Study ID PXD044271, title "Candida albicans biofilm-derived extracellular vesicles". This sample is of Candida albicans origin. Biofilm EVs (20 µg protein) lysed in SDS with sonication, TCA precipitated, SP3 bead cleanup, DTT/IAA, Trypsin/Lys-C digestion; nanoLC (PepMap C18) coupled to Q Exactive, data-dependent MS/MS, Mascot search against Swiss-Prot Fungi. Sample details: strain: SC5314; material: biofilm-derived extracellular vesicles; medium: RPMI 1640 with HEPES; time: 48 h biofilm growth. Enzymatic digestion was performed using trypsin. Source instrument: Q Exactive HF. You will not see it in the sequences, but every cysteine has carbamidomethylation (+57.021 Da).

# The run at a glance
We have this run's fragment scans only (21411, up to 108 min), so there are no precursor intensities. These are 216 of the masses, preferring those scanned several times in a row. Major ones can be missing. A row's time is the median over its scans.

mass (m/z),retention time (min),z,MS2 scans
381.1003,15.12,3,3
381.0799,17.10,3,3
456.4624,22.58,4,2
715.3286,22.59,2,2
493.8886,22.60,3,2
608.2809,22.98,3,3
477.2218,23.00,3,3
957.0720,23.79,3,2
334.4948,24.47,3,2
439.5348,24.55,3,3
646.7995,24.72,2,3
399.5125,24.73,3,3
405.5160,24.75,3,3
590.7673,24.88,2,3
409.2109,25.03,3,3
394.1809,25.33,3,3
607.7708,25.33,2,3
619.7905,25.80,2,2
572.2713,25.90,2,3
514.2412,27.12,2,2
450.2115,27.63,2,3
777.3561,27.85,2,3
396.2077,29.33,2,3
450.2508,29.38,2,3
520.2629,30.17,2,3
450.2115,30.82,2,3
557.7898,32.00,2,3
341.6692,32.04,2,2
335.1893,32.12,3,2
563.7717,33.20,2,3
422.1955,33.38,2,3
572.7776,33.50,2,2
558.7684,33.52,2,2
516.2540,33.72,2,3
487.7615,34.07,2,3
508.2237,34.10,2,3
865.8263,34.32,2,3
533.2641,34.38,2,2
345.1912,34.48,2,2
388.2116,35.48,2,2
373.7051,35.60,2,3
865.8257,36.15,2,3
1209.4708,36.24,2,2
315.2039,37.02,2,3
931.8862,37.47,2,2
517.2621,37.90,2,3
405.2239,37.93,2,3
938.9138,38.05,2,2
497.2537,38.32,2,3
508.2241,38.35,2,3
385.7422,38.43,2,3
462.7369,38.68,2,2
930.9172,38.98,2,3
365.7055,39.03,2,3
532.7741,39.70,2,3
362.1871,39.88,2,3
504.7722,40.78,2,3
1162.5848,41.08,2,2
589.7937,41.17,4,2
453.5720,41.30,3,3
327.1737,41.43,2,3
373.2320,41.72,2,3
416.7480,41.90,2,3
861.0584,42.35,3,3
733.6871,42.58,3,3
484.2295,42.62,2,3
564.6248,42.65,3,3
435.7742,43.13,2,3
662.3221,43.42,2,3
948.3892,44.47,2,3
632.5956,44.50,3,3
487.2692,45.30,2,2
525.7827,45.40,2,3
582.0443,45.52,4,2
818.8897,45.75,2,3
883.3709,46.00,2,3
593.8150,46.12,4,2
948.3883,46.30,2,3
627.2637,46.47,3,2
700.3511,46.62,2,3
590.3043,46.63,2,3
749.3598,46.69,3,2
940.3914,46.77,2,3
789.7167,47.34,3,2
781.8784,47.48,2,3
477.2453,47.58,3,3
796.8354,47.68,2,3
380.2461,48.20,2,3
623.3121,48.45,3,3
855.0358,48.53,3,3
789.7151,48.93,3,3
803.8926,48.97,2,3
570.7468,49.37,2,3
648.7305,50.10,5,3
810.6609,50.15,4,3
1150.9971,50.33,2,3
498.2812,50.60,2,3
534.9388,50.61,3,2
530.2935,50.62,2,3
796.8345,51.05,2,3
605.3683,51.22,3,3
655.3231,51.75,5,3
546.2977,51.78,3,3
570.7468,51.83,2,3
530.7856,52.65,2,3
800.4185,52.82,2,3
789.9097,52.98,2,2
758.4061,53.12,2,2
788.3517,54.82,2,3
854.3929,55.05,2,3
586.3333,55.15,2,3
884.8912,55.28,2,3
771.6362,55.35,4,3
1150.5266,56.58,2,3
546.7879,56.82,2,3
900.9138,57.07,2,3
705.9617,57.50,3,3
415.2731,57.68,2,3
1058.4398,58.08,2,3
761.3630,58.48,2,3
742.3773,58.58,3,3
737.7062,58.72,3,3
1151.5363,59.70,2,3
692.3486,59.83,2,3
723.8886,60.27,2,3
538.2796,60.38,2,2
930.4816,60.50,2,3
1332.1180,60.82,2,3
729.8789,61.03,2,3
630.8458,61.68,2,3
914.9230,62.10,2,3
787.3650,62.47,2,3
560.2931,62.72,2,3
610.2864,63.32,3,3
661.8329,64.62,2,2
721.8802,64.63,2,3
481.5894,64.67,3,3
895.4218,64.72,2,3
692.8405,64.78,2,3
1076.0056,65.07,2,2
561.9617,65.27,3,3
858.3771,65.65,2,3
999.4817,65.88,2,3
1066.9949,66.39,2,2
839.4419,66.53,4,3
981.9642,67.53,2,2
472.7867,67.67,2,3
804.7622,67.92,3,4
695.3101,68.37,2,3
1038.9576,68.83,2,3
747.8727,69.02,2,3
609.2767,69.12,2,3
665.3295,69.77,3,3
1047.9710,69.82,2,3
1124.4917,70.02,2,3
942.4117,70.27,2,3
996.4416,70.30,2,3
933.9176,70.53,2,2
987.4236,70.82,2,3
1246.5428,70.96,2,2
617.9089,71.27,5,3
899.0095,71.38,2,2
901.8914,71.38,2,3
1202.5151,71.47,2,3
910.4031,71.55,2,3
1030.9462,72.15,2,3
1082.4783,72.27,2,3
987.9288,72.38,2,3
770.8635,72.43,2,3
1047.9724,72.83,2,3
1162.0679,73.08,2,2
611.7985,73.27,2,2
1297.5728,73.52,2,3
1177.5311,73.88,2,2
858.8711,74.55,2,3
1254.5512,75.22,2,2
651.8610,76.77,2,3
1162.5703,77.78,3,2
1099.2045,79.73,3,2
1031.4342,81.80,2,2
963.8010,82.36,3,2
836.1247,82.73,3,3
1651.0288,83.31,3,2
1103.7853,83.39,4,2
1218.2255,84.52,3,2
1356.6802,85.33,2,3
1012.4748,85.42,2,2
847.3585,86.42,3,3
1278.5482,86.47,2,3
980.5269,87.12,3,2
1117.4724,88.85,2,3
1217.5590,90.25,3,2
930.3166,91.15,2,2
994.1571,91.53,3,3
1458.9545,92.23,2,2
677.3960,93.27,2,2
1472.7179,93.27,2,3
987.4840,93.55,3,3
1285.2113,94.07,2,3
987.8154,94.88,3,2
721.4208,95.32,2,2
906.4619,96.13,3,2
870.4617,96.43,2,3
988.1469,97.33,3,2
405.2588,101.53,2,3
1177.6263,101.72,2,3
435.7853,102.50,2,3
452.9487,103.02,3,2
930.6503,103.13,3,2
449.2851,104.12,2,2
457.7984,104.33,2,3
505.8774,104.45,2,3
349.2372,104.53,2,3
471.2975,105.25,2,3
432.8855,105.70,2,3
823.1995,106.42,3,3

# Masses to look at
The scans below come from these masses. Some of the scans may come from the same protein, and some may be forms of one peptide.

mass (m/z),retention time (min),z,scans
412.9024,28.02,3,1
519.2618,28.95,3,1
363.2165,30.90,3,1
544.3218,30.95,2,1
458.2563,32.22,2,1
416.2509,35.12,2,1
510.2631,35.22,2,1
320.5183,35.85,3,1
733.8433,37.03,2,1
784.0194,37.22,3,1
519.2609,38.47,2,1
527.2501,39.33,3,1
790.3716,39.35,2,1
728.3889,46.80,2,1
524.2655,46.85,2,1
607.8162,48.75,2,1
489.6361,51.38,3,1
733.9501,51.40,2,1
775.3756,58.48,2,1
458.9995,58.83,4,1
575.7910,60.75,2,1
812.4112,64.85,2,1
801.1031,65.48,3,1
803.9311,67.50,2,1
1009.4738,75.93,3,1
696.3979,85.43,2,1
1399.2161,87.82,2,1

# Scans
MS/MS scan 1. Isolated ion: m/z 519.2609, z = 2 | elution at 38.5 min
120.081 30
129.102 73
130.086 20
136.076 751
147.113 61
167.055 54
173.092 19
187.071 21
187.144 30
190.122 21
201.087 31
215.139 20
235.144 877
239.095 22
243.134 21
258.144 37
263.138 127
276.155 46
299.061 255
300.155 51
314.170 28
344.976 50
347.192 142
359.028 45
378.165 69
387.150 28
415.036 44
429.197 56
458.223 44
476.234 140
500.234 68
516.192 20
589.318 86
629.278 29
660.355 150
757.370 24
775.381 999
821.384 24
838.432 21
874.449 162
Proposed peptide: YVDAIEAEK
Confidence: 0.99
Peaks accounted for: 129.102 y1-H2O, 130.086 y1-NH3, 136.076 imm(Y), 147.113 y1, 173.092 internal EA-CO, 187.071 internal DA, 201.087 internal EA, 215.139 internal IE-CO, 235.144 a2, 243.134 internal IE, 258.144 y2-H2O, 263.138 b2, 276.155 y2, 300.155 internal DAI, 314.170 internal AIE, 347.192 y3, 378.165 b3, 429.197 internal DAIE, 458.223 y4-H2O, 476.234 y4, 589.318 y5, 660.355 y6, 757.370 y7-H2O, 775.381 y7, 874.449 y8

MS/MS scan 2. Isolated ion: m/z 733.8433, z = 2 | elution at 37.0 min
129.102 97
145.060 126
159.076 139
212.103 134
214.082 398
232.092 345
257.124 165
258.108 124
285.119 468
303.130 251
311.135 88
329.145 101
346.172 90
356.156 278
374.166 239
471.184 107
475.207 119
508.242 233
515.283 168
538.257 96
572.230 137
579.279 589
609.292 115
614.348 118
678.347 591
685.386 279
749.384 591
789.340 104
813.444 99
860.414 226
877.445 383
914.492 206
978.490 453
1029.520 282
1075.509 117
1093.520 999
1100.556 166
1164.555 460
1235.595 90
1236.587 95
Proposed peptide: SGSAADTQAVADM[Oxidation]VK
Confidence: 0.99
Peaks accounted for: 129.102 y1-H2O, 145.060 b2, 159.076 internal SA, 214.082 b3-H2O, 232.092 b3, 258.108 internal AAD, 285.119 b4-H2O, 303.130 b4, 346.172 a5, 356.156 b5-H2O, 374.166 b5, 471.184 b6-H2O, 508.242 y4, 515.283 y5-CH4SO, 538.257 y10-H2O²⁺, 572.230 b7-H2O, 579.279 y5, 609.292 y12-H2O²⁺, 614.348 y6-CH4SO, 678.347 y6, 685.386 y7-CH4SO, 749.384 y7, 789.340 b9, 813.444 y8-CH4SO, 860.414 y8-NH3, 877.445 y8, 914.492 y9-CH4SO, 978.490 y9, 1029.520 y10-CH4SO, 1075.509 y10-H2O, 1093.520 y10, 1100.556 y11-CH4SO, 1164.555 y11, 1235.595 y12, 1236.587 y12 iso1

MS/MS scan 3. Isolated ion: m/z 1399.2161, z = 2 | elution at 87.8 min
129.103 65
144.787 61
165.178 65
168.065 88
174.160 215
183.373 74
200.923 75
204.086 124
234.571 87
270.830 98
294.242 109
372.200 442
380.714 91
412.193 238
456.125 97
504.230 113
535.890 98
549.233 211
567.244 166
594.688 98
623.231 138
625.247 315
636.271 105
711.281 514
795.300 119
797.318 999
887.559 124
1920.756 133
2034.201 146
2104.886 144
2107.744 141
Proposed peptide: no peptide assigned

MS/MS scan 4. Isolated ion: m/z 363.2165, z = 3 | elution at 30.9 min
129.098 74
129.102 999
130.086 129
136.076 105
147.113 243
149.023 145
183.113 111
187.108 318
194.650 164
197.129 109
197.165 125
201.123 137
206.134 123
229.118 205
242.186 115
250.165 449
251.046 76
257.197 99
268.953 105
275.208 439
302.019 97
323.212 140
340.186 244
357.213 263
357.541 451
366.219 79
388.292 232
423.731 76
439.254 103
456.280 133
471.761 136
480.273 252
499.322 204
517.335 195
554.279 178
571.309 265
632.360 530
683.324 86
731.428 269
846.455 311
Proposed peptide: KLDVDEIKK
Confidence: 0.99
Peaks accounted for: 129.102 y1-H2O, 130.086 y1-NH3, 147.113 y1, 194.650 y3²⁺, 201.123 internal LD-CO, 229.118 internal LD, 242.186 b2, 250.165 y4-H2O²⁺, 257.197 y2-H2O, 275.208 y2, 340.186 b3-NH3, 357.213 b3, 357.541 precursor-NH3³⁺, 366.219 y6²⁺, 388.292 y3, 423.731 y7²⁺, 439.254 b4-NH3, 456.280 b4, 471.761 y8-NH3²⁺, 480.273 y8²⁺, 499.322 y4-H2O, 517.335 y4, 554.279 b5-NH3, 571.309 b5, 632.360 y5, 683.324 b6-NH3, 731.428 y6, 846.455 y7

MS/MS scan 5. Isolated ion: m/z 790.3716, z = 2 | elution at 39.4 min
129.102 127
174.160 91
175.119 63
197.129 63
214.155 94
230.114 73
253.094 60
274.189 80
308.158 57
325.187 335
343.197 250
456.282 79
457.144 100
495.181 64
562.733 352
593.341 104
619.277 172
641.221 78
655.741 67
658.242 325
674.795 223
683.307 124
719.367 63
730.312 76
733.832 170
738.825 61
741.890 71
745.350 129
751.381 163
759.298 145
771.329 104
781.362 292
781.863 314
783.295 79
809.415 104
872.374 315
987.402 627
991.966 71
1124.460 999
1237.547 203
Proposed peptide: LTQIHDTIYCCR
Confidence: 0.99
Peaks accounted for: 175.119 y1, 197.129 b2-H2O, 230.114 internal TQ, 253.094 internal HD, 325.187 b3-H2O, 343.197 b3, 456.282 b4, 495.181 y3, 562.733 y8²⁺, 593.341 b5, 619.277 y9²⁺, 641.221 y4-NH3, 658.242 y4, 674.795 y10-NH3²⁺, 683.307 y10²⁺, 733.832 y11²⁺, 771.329 y5, 781.362 precursor-H2O²⁺, 781.863 precursor-NH3²⁺, 809.415 b7, 872.374 y6, 987.402 y7, 1124.460 y8, 1237.547 y9

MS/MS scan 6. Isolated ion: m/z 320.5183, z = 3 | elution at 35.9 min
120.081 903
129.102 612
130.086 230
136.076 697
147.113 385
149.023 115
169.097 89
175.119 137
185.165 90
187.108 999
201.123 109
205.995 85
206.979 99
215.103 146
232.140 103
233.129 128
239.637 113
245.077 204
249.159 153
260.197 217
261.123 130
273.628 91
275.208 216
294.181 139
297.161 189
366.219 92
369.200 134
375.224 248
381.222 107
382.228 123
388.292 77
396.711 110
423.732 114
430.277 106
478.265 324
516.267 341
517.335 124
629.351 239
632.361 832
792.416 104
Compared with scan 4, the neutral mass is about 128.09 Da lighter. The peaks in common include scan 4's y1, y2, y3, y4, y5, y6²⁺ and y7²⁺.
Proposed peptide: LDVDEIKK
Confidence: 0.99
Peaks accounted for: 129.102 y1-H2O, 130.086 y1-NH3, 147.113 y1, 201.123 a2, 275.208 y2, 366.219 y6²⁺, 388.292 y3, 423.732 y7²⁺, 517.335 y4, 632.361 y5

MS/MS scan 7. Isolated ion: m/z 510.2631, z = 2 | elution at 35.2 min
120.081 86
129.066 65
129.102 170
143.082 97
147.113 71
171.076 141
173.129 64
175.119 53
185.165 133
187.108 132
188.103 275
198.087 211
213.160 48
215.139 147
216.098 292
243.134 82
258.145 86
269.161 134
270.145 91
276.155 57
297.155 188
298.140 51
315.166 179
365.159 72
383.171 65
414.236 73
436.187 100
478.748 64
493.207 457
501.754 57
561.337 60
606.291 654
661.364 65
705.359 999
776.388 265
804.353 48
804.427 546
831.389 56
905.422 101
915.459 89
Proposed peptide: NTVVLGCEK
Confidence: 0.99
Peaks accounted for: 129.102 y1-H2O, 147.113 y1, 185.165 internal VL-CO, 188.103 a2, 198.087 b2-H2O, 213.160 internal VL, 216.098 b2, 258.145 y2-H2O, 276.155 y2, 297.155 b3-H2O, 298.140 b3-NH3, 315.166 b3, 414.236 b4, 436.187 y3, 493.207 y4, 501.754 precursor-NH3²⁺, 606.291 y5, 705.359 y6, 804.427 y7

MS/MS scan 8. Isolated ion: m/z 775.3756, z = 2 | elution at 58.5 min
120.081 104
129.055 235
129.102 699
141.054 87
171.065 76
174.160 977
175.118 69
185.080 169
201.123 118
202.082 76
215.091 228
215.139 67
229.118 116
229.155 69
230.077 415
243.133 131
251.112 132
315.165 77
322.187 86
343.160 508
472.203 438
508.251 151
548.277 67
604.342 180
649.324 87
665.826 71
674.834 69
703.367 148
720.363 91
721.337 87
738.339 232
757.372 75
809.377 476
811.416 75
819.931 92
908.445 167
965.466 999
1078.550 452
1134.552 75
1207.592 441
Proposed peptide: NDIEIGVATEGEFR
Confidence: 0.99
Peaks accounted for: 120.081 imm(F), 175.118 y1, 201.123 internal DI-CO, 202.082 a2, 215.139 internal IE-CO, 229.118 internal DI, 230.077 b2, 243.133 internal IE, 315.165 a3, 322.187 y2, 343.160 b3, 472.203 b4, 508.251 y4, 738.339 y6, 809.377 y7, 908.445 y8, 965.466 y9, 1078.550 y10, 1207.592 y11

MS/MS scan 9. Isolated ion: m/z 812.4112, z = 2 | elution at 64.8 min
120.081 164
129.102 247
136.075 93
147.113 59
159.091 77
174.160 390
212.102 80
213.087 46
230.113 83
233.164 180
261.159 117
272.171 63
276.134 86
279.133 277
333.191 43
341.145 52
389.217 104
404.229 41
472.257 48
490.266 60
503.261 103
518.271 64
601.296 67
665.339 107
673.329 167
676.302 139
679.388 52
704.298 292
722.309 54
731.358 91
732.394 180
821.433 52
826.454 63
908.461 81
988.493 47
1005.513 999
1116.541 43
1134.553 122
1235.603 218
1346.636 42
Proposed peptide: LFQTEPSGVFNAWK
Confidence: 0.99
Peaks accounted for: 120.081 imm(F), 129.102 y1-H2O, 147.113 y1, 159.091 imm(W), 212.102 internal QT-H2O, 230.113 internal QT, 233.164 a2, 261.159 b2, 276.134 internal FQ, 333.191 y2, 389.217 b3, 404.229 y3, 472.257 b4-H2O, 490.266 b4, 503.261 y9²⁺, 518.271 y4, 601.296 b5-H2O, 665.339 y5, 673.329 y12-H2O²⁺, 821.433 y7, 908.461 y8, 988.493 y9-NH3, 1005.513 y9, 1116.541 y10-H2O, 1134.553 y10, 1235.603 y11, 1346.636 y12-NH3

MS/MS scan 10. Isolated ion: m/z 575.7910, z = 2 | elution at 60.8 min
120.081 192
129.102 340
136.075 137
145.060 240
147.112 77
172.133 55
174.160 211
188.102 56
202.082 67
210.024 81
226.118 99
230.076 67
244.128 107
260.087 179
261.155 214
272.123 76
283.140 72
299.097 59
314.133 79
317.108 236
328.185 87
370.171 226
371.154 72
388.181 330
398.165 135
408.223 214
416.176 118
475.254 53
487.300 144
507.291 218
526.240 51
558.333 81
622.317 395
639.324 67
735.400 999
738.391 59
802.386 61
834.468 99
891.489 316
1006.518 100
Proposed peptide: SGDGVLDVFNK
Confidence: 0.99
Peaks accounted for: 120.081 imm(F), 129.102 y1-H2O, 145.060 b2, 147.112 y1, 230.076 internal GDG, 244.128 y2-NH3, 260.087 b3, 261.155 y2, 272.123 internal DGV, 299.097 b4-H2O, 317.108 b4, 328.185 internal VLD, 388.181 a5, 398.165 b5-H2O, 408.223 y3, 416.176 b5, 475.254 internal LDVF, 507.291 y4, 622.317 y5, 735.400 y6, 834.468 y7, 891.489 y8, 1006.518 y9

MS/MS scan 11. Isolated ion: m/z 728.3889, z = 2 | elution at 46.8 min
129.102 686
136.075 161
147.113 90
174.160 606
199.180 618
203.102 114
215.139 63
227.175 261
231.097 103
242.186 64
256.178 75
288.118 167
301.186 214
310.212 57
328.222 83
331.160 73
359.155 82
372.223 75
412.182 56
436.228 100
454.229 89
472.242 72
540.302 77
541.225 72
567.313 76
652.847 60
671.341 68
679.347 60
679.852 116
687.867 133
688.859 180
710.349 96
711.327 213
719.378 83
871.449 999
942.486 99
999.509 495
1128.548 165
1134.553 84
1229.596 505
Proposed peptide: LITEGAPNAEEIAK
Confidence: 0.90
Peaks accounted for: 129.102 y1-H2O, 147.113 y1, 199.180 a2, 203.102 internal TE-CO, 215.139 internal IT, 227.175 b2, 231.097 internal TE, 288.118 internal TEG, 310.212 b3-H2O, 328.222 b3, 359.155 internal TEGA, 412.182 internal PNAE, 436.228 y8²⁺, 541.225 internal PNAEE, 567.313 b6-H2O, 719.378 precursor-H2O²⁺, 871.449 y8, 942.486 y9, 999.509 y10, 1128.548 y11, 1229.596 y12

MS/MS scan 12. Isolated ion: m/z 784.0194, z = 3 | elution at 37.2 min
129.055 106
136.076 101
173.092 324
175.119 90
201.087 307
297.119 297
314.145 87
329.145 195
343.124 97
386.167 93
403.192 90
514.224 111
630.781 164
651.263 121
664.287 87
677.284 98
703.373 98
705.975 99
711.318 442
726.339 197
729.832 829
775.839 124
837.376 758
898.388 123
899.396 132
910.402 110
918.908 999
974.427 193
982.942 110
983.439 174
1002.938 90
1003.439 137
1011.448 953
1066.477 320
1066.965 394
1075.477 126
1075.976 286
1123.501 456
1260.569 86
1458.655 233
Proposed peptide: AEQGQYSQPTHGPAGDESSFTR
Confidence: 0.99
Peaks accounted for: 136.076 imm(Y), 173.092 a2, 175.119 y1, 201.087 b2, 314.145 internal QGQ, 329.145 b3, 386.167 b4, 514.224 b5, 630.781 y12²⁺, 677.284 b6, 726.339 y6, 729.832 y14²⁺, 837.376 y16²⁺, 898.388 y8, 899.396 y8 iso1, 910.402 y17-NH3²⁺, 918.908 y17²⁺, 974.427 y18-NH3²⁺, 982.942 y18²⁺, 983.439 y18²⁺ iso1, 1002.938 y19-NH3²⁺, 1003.439 y19-NH3²⁺ iso1, 1011.448 y19²⁺, 1066.477 y10, 1066.965 y20-NH3²⁺, 1075.477 y20²⁺, 1075.976 y20²⁺ iso1, 1123.501 y11, 1260.569 y12, 1458.655 y14

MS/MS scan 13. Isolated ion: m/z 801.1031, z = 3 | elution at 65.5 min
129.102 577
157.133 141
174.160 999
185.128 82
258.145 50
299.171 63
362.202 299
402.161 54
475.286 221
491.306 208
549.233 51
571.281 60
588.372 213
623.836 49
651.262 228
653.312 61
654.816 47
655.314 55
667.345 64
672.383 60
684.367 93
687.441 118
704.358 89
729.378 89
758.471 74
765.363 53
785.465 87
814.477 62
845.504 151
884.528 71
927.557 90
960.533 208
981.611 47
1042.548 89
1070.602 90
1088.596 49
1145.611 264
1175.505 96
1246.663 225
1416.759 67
Proposed peptide: AINSANITSLGITGQDSAVIISQK
Confidence: 0.99
Peaks accounted for: 129.102 y1-H2O, 157.133 a2, 185.128 b2, 258.145 y2-NH3, 299.171 b3, 362.202 y3, 402.161 internal TGQD, 475.286 y4, 571.281 b6, 588.372 y5, 623.836 y12²⁺, 667.345 b7-NH3, 684.367 b7, 687.441 y6, 758.471 y7, 845.504 y8, 960.533 y9, 1042.548 b11, 1088.596 y10, 1145.611 y11, 1246.663 y12, 1416.759 y14

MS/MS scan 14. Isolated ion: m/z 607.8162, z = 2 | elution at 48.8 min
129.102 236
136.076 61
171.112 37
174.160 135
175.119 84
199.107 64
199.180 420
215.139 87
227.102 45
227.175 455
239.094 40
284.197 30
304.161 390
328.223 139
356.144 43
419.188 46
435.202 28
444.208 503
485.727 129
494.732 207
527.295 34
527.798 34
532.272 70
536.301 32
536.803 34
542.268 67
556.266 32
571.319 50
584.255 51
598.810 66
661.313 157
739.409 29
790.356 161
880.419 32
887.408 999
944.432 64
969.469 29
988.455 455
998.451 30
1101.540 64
Proposed peptide: ILTPEEIDER
Confidence: 0.99
Peaks accounted for: 171.112 internal TP-CO, 175.119 y1, 199.107 internal TP, 199.180 a2, 215.139 internal LT, 227.102 internal PE, 227.175 b2, 304.161 y2, 328.223 b3, 356.144 internal PEE, 419.188 y3, 435.202 y7-H2O²⁺, 444.208 y7²⁺, 485.727 y8-H2O²⁺, 494.732 y8²⁺, 532.272 y4, 536.301 b5-H2O, 542.268 y9-H2O²⁺, 584.255 internal PEEID, 598.810 precursor-H2O²⁺, 661.313 y5, 790.356 y6, 887.408 y7, 988.455 y8, 1101.540 y9

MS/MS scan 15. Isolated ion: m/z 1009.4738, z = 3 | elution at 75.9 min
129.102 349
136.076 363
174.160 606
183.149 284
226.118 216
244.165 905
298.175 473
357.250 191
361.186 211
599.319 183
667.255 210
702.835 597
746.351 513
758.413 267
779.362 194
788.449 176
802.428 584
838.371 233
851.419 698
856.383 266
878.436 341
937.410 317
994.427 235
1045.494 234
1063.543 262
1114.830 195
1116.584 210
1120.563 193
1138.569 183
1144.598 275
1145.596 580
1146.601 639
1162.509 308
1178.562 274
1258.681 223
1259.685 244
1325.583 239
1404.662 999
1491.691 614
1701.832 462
Proposed peptide: ADYSNCLLGPAYPISPEDNFGTTADIPK
Confidence: 0.90
Peaks accounted for: 129.102 y1-H2O, 136.076 imm(Y), 226.118 internal GPA, 244.165 y2, 298.175 internal PIS, 357.250 y3, 702.835 y13²⁺, 746.351 y14²⁺, 802.428 y8, 851.419 y16²⁺, 937.410 b8, 994.427 b9, 1063.543 y10, 1162.509 b11, 1178.562 y11, 1325.583 b12, 1404.662 y13, 1491.691 y14, 1701.832 y16

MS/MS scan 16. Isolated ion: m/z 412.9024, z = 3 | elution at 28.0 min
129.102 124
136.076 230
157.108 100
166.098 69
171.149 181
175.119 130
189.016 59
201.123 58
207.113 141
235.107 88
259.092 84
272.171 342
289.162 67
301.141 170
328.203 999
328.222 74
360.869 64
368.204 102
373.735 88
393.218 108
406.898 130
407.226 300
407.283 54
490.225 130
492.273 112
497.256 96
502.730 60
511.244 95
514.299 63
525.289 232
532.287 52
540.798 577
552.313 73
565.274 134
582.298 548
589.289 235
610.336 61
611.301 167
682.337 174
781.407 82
Proposed peptide: RPGGVDLNRPR
Confidence: 0.99
Peaks accounted for: 157.108 y1-H2O, 175.119 y1, 272.171 y2, 328.203 y5²⁺, 360.869 y10³⁺, 368.204 b4, 406.898 precursor-H2O³⁺, 407.226 precursor-NH3³⁺, 492.273 y9²⁺, 525.289 y4-NH3, 532.287 y10-NH3²⁺, 540.798 y10²⁺, 565.274 b6-NH3, 582.298 b6

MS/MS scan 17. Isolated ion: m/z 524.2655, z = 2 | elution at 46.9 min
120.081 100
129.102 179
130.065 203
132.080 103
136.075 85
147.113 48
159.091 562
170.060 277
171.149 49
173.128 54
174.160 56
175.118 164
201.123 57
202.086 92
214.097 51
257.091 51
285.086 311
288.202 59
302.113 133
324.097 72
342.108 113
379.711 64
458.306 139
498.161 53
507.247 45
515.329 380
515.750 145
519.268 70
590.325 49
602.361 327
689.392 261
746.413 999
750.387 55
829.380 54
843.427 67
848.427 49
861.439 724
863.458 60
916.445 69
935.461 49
Proposed peptide: WDGSSGGLIR
Confidence: 0.99
Peaks accounted for: 159.091 imm(W), 175.118 y1, 288.202 y2, 302.113 b2, 458.306 y4, 515.329 y5, 515.750 precursor-NH3²⁺, 602.361 y6, 689.392 y7, 746.413 y8, 843.427 y9-H2O, 861.439 y9

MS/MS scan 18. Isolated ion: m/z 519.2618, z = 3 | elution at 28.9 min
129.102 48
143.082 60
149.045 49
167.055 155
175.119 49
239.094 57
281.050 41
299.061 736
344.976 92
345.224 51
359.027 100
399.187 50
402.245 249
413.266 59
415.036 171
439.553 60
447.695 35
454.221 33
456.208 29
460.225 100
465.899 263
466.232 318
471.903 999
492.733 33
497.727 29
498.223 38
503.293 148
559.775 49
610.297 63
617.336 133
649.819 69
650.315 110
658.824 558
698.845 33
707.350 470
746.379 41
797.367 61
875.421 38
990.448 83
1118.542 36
Proposed peptide: AAPPTKDEENTGGIR
Confidence: 0.99
Peaks accounted for: 143.082 b2, 175.119 y1, 345.224 y3, 402.245 y4, 439.553 y12³⁺, 471.903 y13³⁺, 503.293 y5, 559.775 y10²⁺, 610.297 y11²⁺, 617.336 y6, 649.819 y12-H2O²⁺, 650.315 y12-NH3²⁺, 658.824 y12²⁺, 698.845 y13-NH3²⁺, 707.350 y13²⁺, 746.379 y7, 875.421 y8, 990.448 y9, 1118.542 y10

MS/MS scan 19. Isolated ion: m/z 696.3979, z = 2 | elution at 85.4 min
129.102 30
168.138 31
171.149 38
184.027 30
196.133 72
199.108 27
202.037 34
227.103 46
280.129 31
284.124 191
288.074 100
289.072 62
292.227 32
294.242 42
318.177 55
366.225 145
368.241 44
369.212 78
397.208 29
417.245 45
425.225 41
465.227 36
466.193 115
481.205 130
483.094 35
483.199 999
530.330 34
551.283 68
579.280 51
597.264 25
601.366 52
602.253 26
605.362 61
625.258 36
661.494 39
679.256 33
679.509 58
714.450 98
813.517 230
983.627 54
Proposed peptide: [Gln->pyro-Glu]-QAPEGIVIALVGNK
Confidence: 0.99
Peaks accounted for: 129.102 y1-H2O, 280.129 b3, 284.124 internal PEG, 318.177 y3, 397.208 internal PEGI, 417.245 y4, 466.193 b5, 530.330 y5, 551.283 a6, 579.280 b6, 601.366 y6, 605.362 y12²⁺, 714.450 y7, 813.517 y8, 983.627 y10

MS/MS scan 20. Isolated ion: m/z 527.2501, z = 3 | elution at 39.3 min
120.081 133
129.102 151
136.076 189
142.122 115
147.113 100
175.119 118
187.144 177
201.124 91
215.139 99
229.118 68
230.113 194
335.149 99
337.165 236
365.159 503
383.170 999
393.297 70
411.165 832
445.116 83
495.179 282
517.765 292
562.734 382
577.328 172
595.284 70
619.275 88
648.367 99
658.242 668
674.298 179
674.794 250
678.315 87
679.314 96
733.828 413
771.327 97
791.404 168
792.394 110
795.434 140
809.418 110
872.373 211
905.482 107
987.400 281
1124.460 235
The same neutral mass as scan 5, in a different charge state and at about the same time. The peaks in common include that scan's y4, y5, y6, y7, y8, y8²⁺, y9²⁺ and y11²⁺.
Proposed peptide: LTQIHDTIYCCR
Confidence: 0.99
Peaks accounted for: 136.076 imm(Y), 175.119 y1, 187.144 a2, 215.139 b2, 230.113 internal TQ, 335.149 y2, 495.179 y3, 562.734 y8²⁺, 619.275 y9²⁺, 658.242 y4, 674.298 y10-H2O²⁺, 674.794 y10-NH3²⁺, 733.828 y11²⁺, 771.327 y5, 791.404 b7-H2O, 792.394 b7-NH3, 809.418 b7, 872.373 y6, 987.400 y7, 1124.460 y8

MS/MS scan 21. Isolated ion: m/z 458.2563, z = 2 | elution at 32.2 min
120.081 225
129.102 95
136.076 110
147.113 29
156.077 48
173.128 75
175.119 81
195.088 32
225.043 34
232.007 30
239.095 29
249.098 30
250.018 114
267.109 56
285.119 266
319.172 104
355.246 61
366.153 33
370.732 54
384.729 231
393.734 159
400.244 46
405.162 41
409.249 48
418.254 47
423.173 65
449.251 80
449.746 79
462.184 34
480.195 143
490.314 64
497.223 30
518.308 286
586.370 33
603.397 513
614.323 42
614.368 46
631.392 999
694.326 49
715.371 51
Proposed peptide: RVVYLHE
Confidence: 0.95
Peaks accounted for: 136.076 imm(Y), 267.109 y2-H2O, 285.119 y2, 355.246 b3, 384.729 b6²⁺, 449.251 precursor-H2O²⁺, 449.746 precursor-NH3²⁺, 490.314 a4, 518.308 b4, 603.397 a5, 614.368 b5-NH3, 631.392 b5

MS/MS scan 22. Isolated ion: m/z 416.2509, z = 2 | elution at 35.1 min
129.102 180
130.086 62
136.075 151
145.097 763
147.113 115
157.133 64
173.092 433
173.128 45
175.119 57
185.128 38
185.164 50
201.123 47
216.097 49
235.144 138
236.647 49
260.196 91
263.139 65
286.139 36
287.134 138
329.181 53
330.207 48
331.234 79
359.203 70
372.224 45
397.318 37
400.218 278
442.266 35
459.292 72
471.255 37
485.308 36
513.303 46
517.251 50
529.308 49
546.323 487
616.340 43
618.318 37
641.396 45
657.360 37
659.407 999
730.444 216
Proposed peptide: TALSQAIK
Confidence: 0.99
Peaks accounted for: 129.102 y1-H2O, 130.086 y1-NH3, 145.097 a2, 147.113 y1, 157.133 internal AL-CO, 173.092 b2, 173.128 internal LS-CO, 185.128 internal AL, 201.123 internal LS, 216.097 internal SQ, 260.196 y2, 287.134 internal SQA, 329.181 internal LSQ, 330.207 y6²⁺, 331.234 y3, 400.218 internal ALSQ, 442.266 y4-NH3, 459.292 y4, 546.323 y5, 641.396 y6-H2O, 659.407 y6, 730.444 y7

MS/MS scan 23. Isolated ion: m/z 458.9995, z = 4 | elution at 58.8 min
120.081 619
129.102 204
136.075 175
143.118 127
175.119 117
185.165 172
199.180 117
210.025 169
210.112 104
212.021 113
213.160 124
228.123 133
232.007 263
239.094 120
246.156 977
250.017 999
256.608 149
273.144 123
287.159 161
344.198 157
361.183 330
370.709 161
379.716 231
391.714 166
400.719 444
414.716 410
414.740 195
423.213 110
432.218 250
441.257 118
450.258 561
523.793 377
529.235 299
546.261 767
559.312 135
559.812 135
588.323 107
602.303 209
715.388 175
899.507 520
Proposed peptide: VDHHILLAFAGLNADAR
Confidence: 0.99
Peaks accounted for: 120.081 imm(F), 175.119 y1, 246.156 y2, 361.183 y3, 414.740 b7²⁺, 432.218 y4, 441.257 b8-H2O²⁺, 450.258 b8²⁺, 523.793 b9²⁺, 529.235 y5-NH3, 546.261 y5, 559.312 b10²⁺, 559.812 b10²⁺ iso1, 602.303 b5, 715.388 b6, 899.507 b8

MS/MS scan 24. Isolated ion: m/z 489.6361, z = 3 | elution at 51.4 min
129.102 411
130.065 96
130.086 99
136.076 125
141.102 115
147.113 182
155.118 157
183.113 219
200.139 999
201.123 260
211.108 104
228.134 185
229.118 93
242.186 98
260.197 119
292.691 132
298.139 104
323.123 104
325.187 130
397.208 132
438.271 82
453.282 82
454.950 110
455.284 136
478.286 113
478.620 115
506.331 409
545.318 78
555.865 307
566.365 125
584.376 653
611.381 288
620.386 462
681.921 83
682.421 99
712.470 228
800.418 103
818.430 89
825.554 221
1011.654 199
Proposed peptide: NIEVSVLKPGAVIK
Confidence: 0.99
Peaks accounted for: 129.102 y1-H2O, 130.086 y1-NH3, 147.113 y1, 200.139 a2, 201.123 internal EV-CO, 211.108 b2-NH3, 228.134 b2, 229.118 internal EV, 242.186 y2-H2O, 260.197 y2, 292.691 y6²⁺, 325.187 internal PGAV, 438.271 internal PGAVI, 506.331 y10²⁺, 555.865 y11²⁺, 584.376 y6, 611.381 y12-H2O²⁺, 620.386 y12²⁺, 712.470 y7, 825.554 y8, 1011.654 y10

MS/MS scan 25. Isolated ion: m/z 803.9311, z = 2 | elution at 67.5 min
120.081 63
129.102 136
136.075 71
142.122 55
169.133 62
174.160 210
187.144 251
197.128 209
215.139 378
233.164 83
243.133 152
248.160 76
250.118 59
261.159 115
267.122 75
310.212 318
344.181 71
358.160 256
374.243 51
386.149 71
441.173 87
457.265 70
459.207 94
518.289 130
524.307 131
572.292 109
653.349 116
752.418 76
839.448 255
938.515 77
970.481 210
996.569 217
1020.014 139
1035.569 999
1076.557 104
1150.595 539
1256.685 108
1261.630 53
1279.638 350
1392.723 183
Proposed peptide: LTLEDPVSVEYLTK
Confidence: 0.99
Peaks accounted for: 129.102 y1-H2O, 136.075 imm(Y), 187.144 a2, 197.128 b2-H2O, 215.139 b2, 243.133 internal LE, 248.160 y2, 310.212 b3-H2O, 344.181 internal TLE, 358.160 internal LED, 457.265 b4, 459.207 internal TLED, 518.289 y9²⁺, 524.307 y4, 572.292 b5, 653.349 y5, 752.418 y6, 839.448 y7, 938.515 y8, 1035.569 y9, 1150.595 y10, 1261.630 y11-H2O, 1279.638 y11, 1392.723 y12

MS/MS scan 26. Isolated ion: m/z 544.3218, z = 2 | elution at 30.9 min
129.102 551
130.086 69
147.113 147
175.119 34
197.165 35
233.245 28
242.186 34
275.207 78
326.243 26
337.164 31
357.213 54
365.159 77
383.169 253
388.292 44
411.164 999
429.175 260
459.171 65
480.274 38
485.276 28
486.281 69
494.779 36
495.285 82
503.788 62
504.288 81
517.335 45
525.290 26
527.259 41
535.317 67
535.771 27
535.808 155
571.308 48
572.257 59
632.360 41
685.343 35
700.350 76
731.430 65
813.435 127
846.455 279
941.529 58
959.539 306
Same neutral mass as scan 4, in a different charge state and at about the same time. Recurring here: that scan's y1, y2, y3, y4, y5, y6, y7 and y8²⁺.
Proposed peptide: KLDVDEIKK
Confidence: 0.99
Peaks accounted for: 129.102 y1-H2O, 130.086 y1-NH3, 147.113 y1, 242.186 b2, 275.207 y2, 357.213 b3, 388.292 y3, 459.171 internal DVDE, 480.274 y8²⁺, 517.335 y4, 535.317 precursor-H2O²⁺, 535.808 precursor-NH3²⁺, 571.308 b5, 632.360 y5, 700.350 b6, 731.430 y6, 813.435 b7, 846.455 y7, 941.529 b8, 959.539 y8

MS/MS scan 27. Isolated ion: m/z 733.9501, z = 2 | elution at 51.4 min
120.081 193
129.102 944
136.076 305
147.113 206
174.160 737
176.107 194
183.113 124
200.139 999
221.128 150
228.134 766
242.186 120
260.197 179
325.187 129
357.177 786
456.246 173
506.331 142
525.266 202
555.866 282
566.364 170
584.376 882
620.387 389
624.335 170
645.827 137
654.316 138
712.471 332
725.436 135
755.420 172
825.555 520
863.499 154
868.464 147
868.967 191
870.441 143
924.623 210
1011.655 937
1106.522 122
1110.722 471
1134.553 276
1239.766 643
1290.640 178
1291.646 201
Same neutral mass as scan 24, in a different charge state and at about the same time. Recurring here: scan 24's y2, y6, y7, y8, y10, y10²⁺, y11²⁺ and y12²⁺.
Proposed peptide: NIEVSVLKPGAVIK
Confidence: 0.99
Peaks accounted for: 129.102 y1-H2O, 147.113 y1, 200.139 a2, 228.134 b2, 242.186 y2-H2O, 260.197 y2, 325.187 internal PGAV, 357.177 b3, 456.246 b4, 506.331 y10²⁺, 525.266 b5-H2O, 555.866 y11²⁺, 584.376 y6, 620.387 y12²⁺, 624.335 b6-H2O, 712.471 y7, 725.436 precursor-NH3²⁺, 825.555 y8, 924.623 y9, 1011.655 y10, 1110.722 y11, 1239.766 y12

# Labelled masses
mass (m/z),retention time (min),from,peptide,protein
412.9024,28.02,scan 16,RPGGVDLNRPR,YPT52
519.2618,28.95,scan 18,AAPPTKDEENTGGIR,SUR7
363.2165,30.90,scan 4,KLDVDEIKK,PRE6
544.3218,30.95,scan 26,KLDVDEIKK,PRE6
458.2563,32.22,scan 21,RVVYLHE,PRE3
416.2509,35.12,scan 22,TALSQAIK,PRE3
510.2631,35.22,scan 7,NTVVLGCEK,PRE6
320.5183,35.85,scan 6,LDVDEIKK,PRE6
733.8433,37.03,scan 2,SGSAADTQAVADM[Oxidation]VK,PRE3
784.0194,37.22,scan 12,AEQGQYSQPTHGPAGDESSFTR,SUR7
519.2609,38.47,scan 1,YVDAIEAEK,PRE6
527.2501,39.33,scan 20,LTQIHDTIYCCR,PRE3
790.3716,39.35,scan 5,LTQIHDTIYCCR,PRE3
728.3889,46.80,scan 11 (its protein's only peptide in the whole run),LITEGAPNAEEIAK,TIM50 (rests on one peptide)
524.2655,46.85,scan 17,WDGSSGGLIR,PRE3
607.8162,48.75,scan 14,ILTPEEIDER,SCL1
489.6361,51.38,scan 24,NIEVSVLKPGAVIK,PRE6
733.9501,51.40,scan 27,NIEVSVLKPGAVIK,PRE6
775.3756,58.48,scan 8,NDIEIGVATEGEFR,SCL1
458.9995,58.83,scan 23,VDHHILLAFAGLNADAR,PRE6
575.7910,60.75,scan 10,SGDGVLDVFNK,YPT52
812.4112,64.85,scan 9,LFQTEPSGVFNAWK,PRE6
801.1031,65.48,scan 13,AINSANITSLGITGQDSAVIISQK,SCL1
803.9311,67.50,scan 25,LTLEDPVSVEYLTK,PRE6
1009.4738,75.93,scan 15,ADYSNCLLGPAYPISPEDNFGTTADIPK,SUR7
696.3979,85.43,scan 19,[Gln->pyro-Glu]-QAPEGIVIALVGNK,YPT52
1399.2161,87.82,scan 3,no label,-

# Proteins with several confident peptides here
- Scans 1, 4, 6, 7, 9, 23, 24, 25, 26 and 27: 8 peptides of Proteasome subunit alpha type (PRE6, A0A1D8PSS4). These scans cover residues 40-48, 67-83, 98-111, 147-160 and 206-237 of its 250 residues.
- Scans 2, 5, 17, 20, 21 and 22: 5 peptides of Proteasome subunit beta (PRE3, A0A1D8PK85). These scans cover residues 53-79, 179-196 and 208-214 of its 214 residues.
- Scans 8, 13 and 14: 3 peptides of Proteasome subunit alpha type (SCL1, A0A1D8PJ20). These scans cover residues 29-52 and 216-239 of its 247 residues.
- Scans 10, 16 and 19: 3 peptides of Rab family GTPase (YPT52, A0A1D8PFT9). These scans cover residues 115-128, 165-175 and 201-211 of its 221 residues.
- Scans 12, 15 and 18: 3 peptides of Protein SUR7 (SUR7, Q5A4M8). These scans cover residues 66-93 and 218-254 of its 270 residues.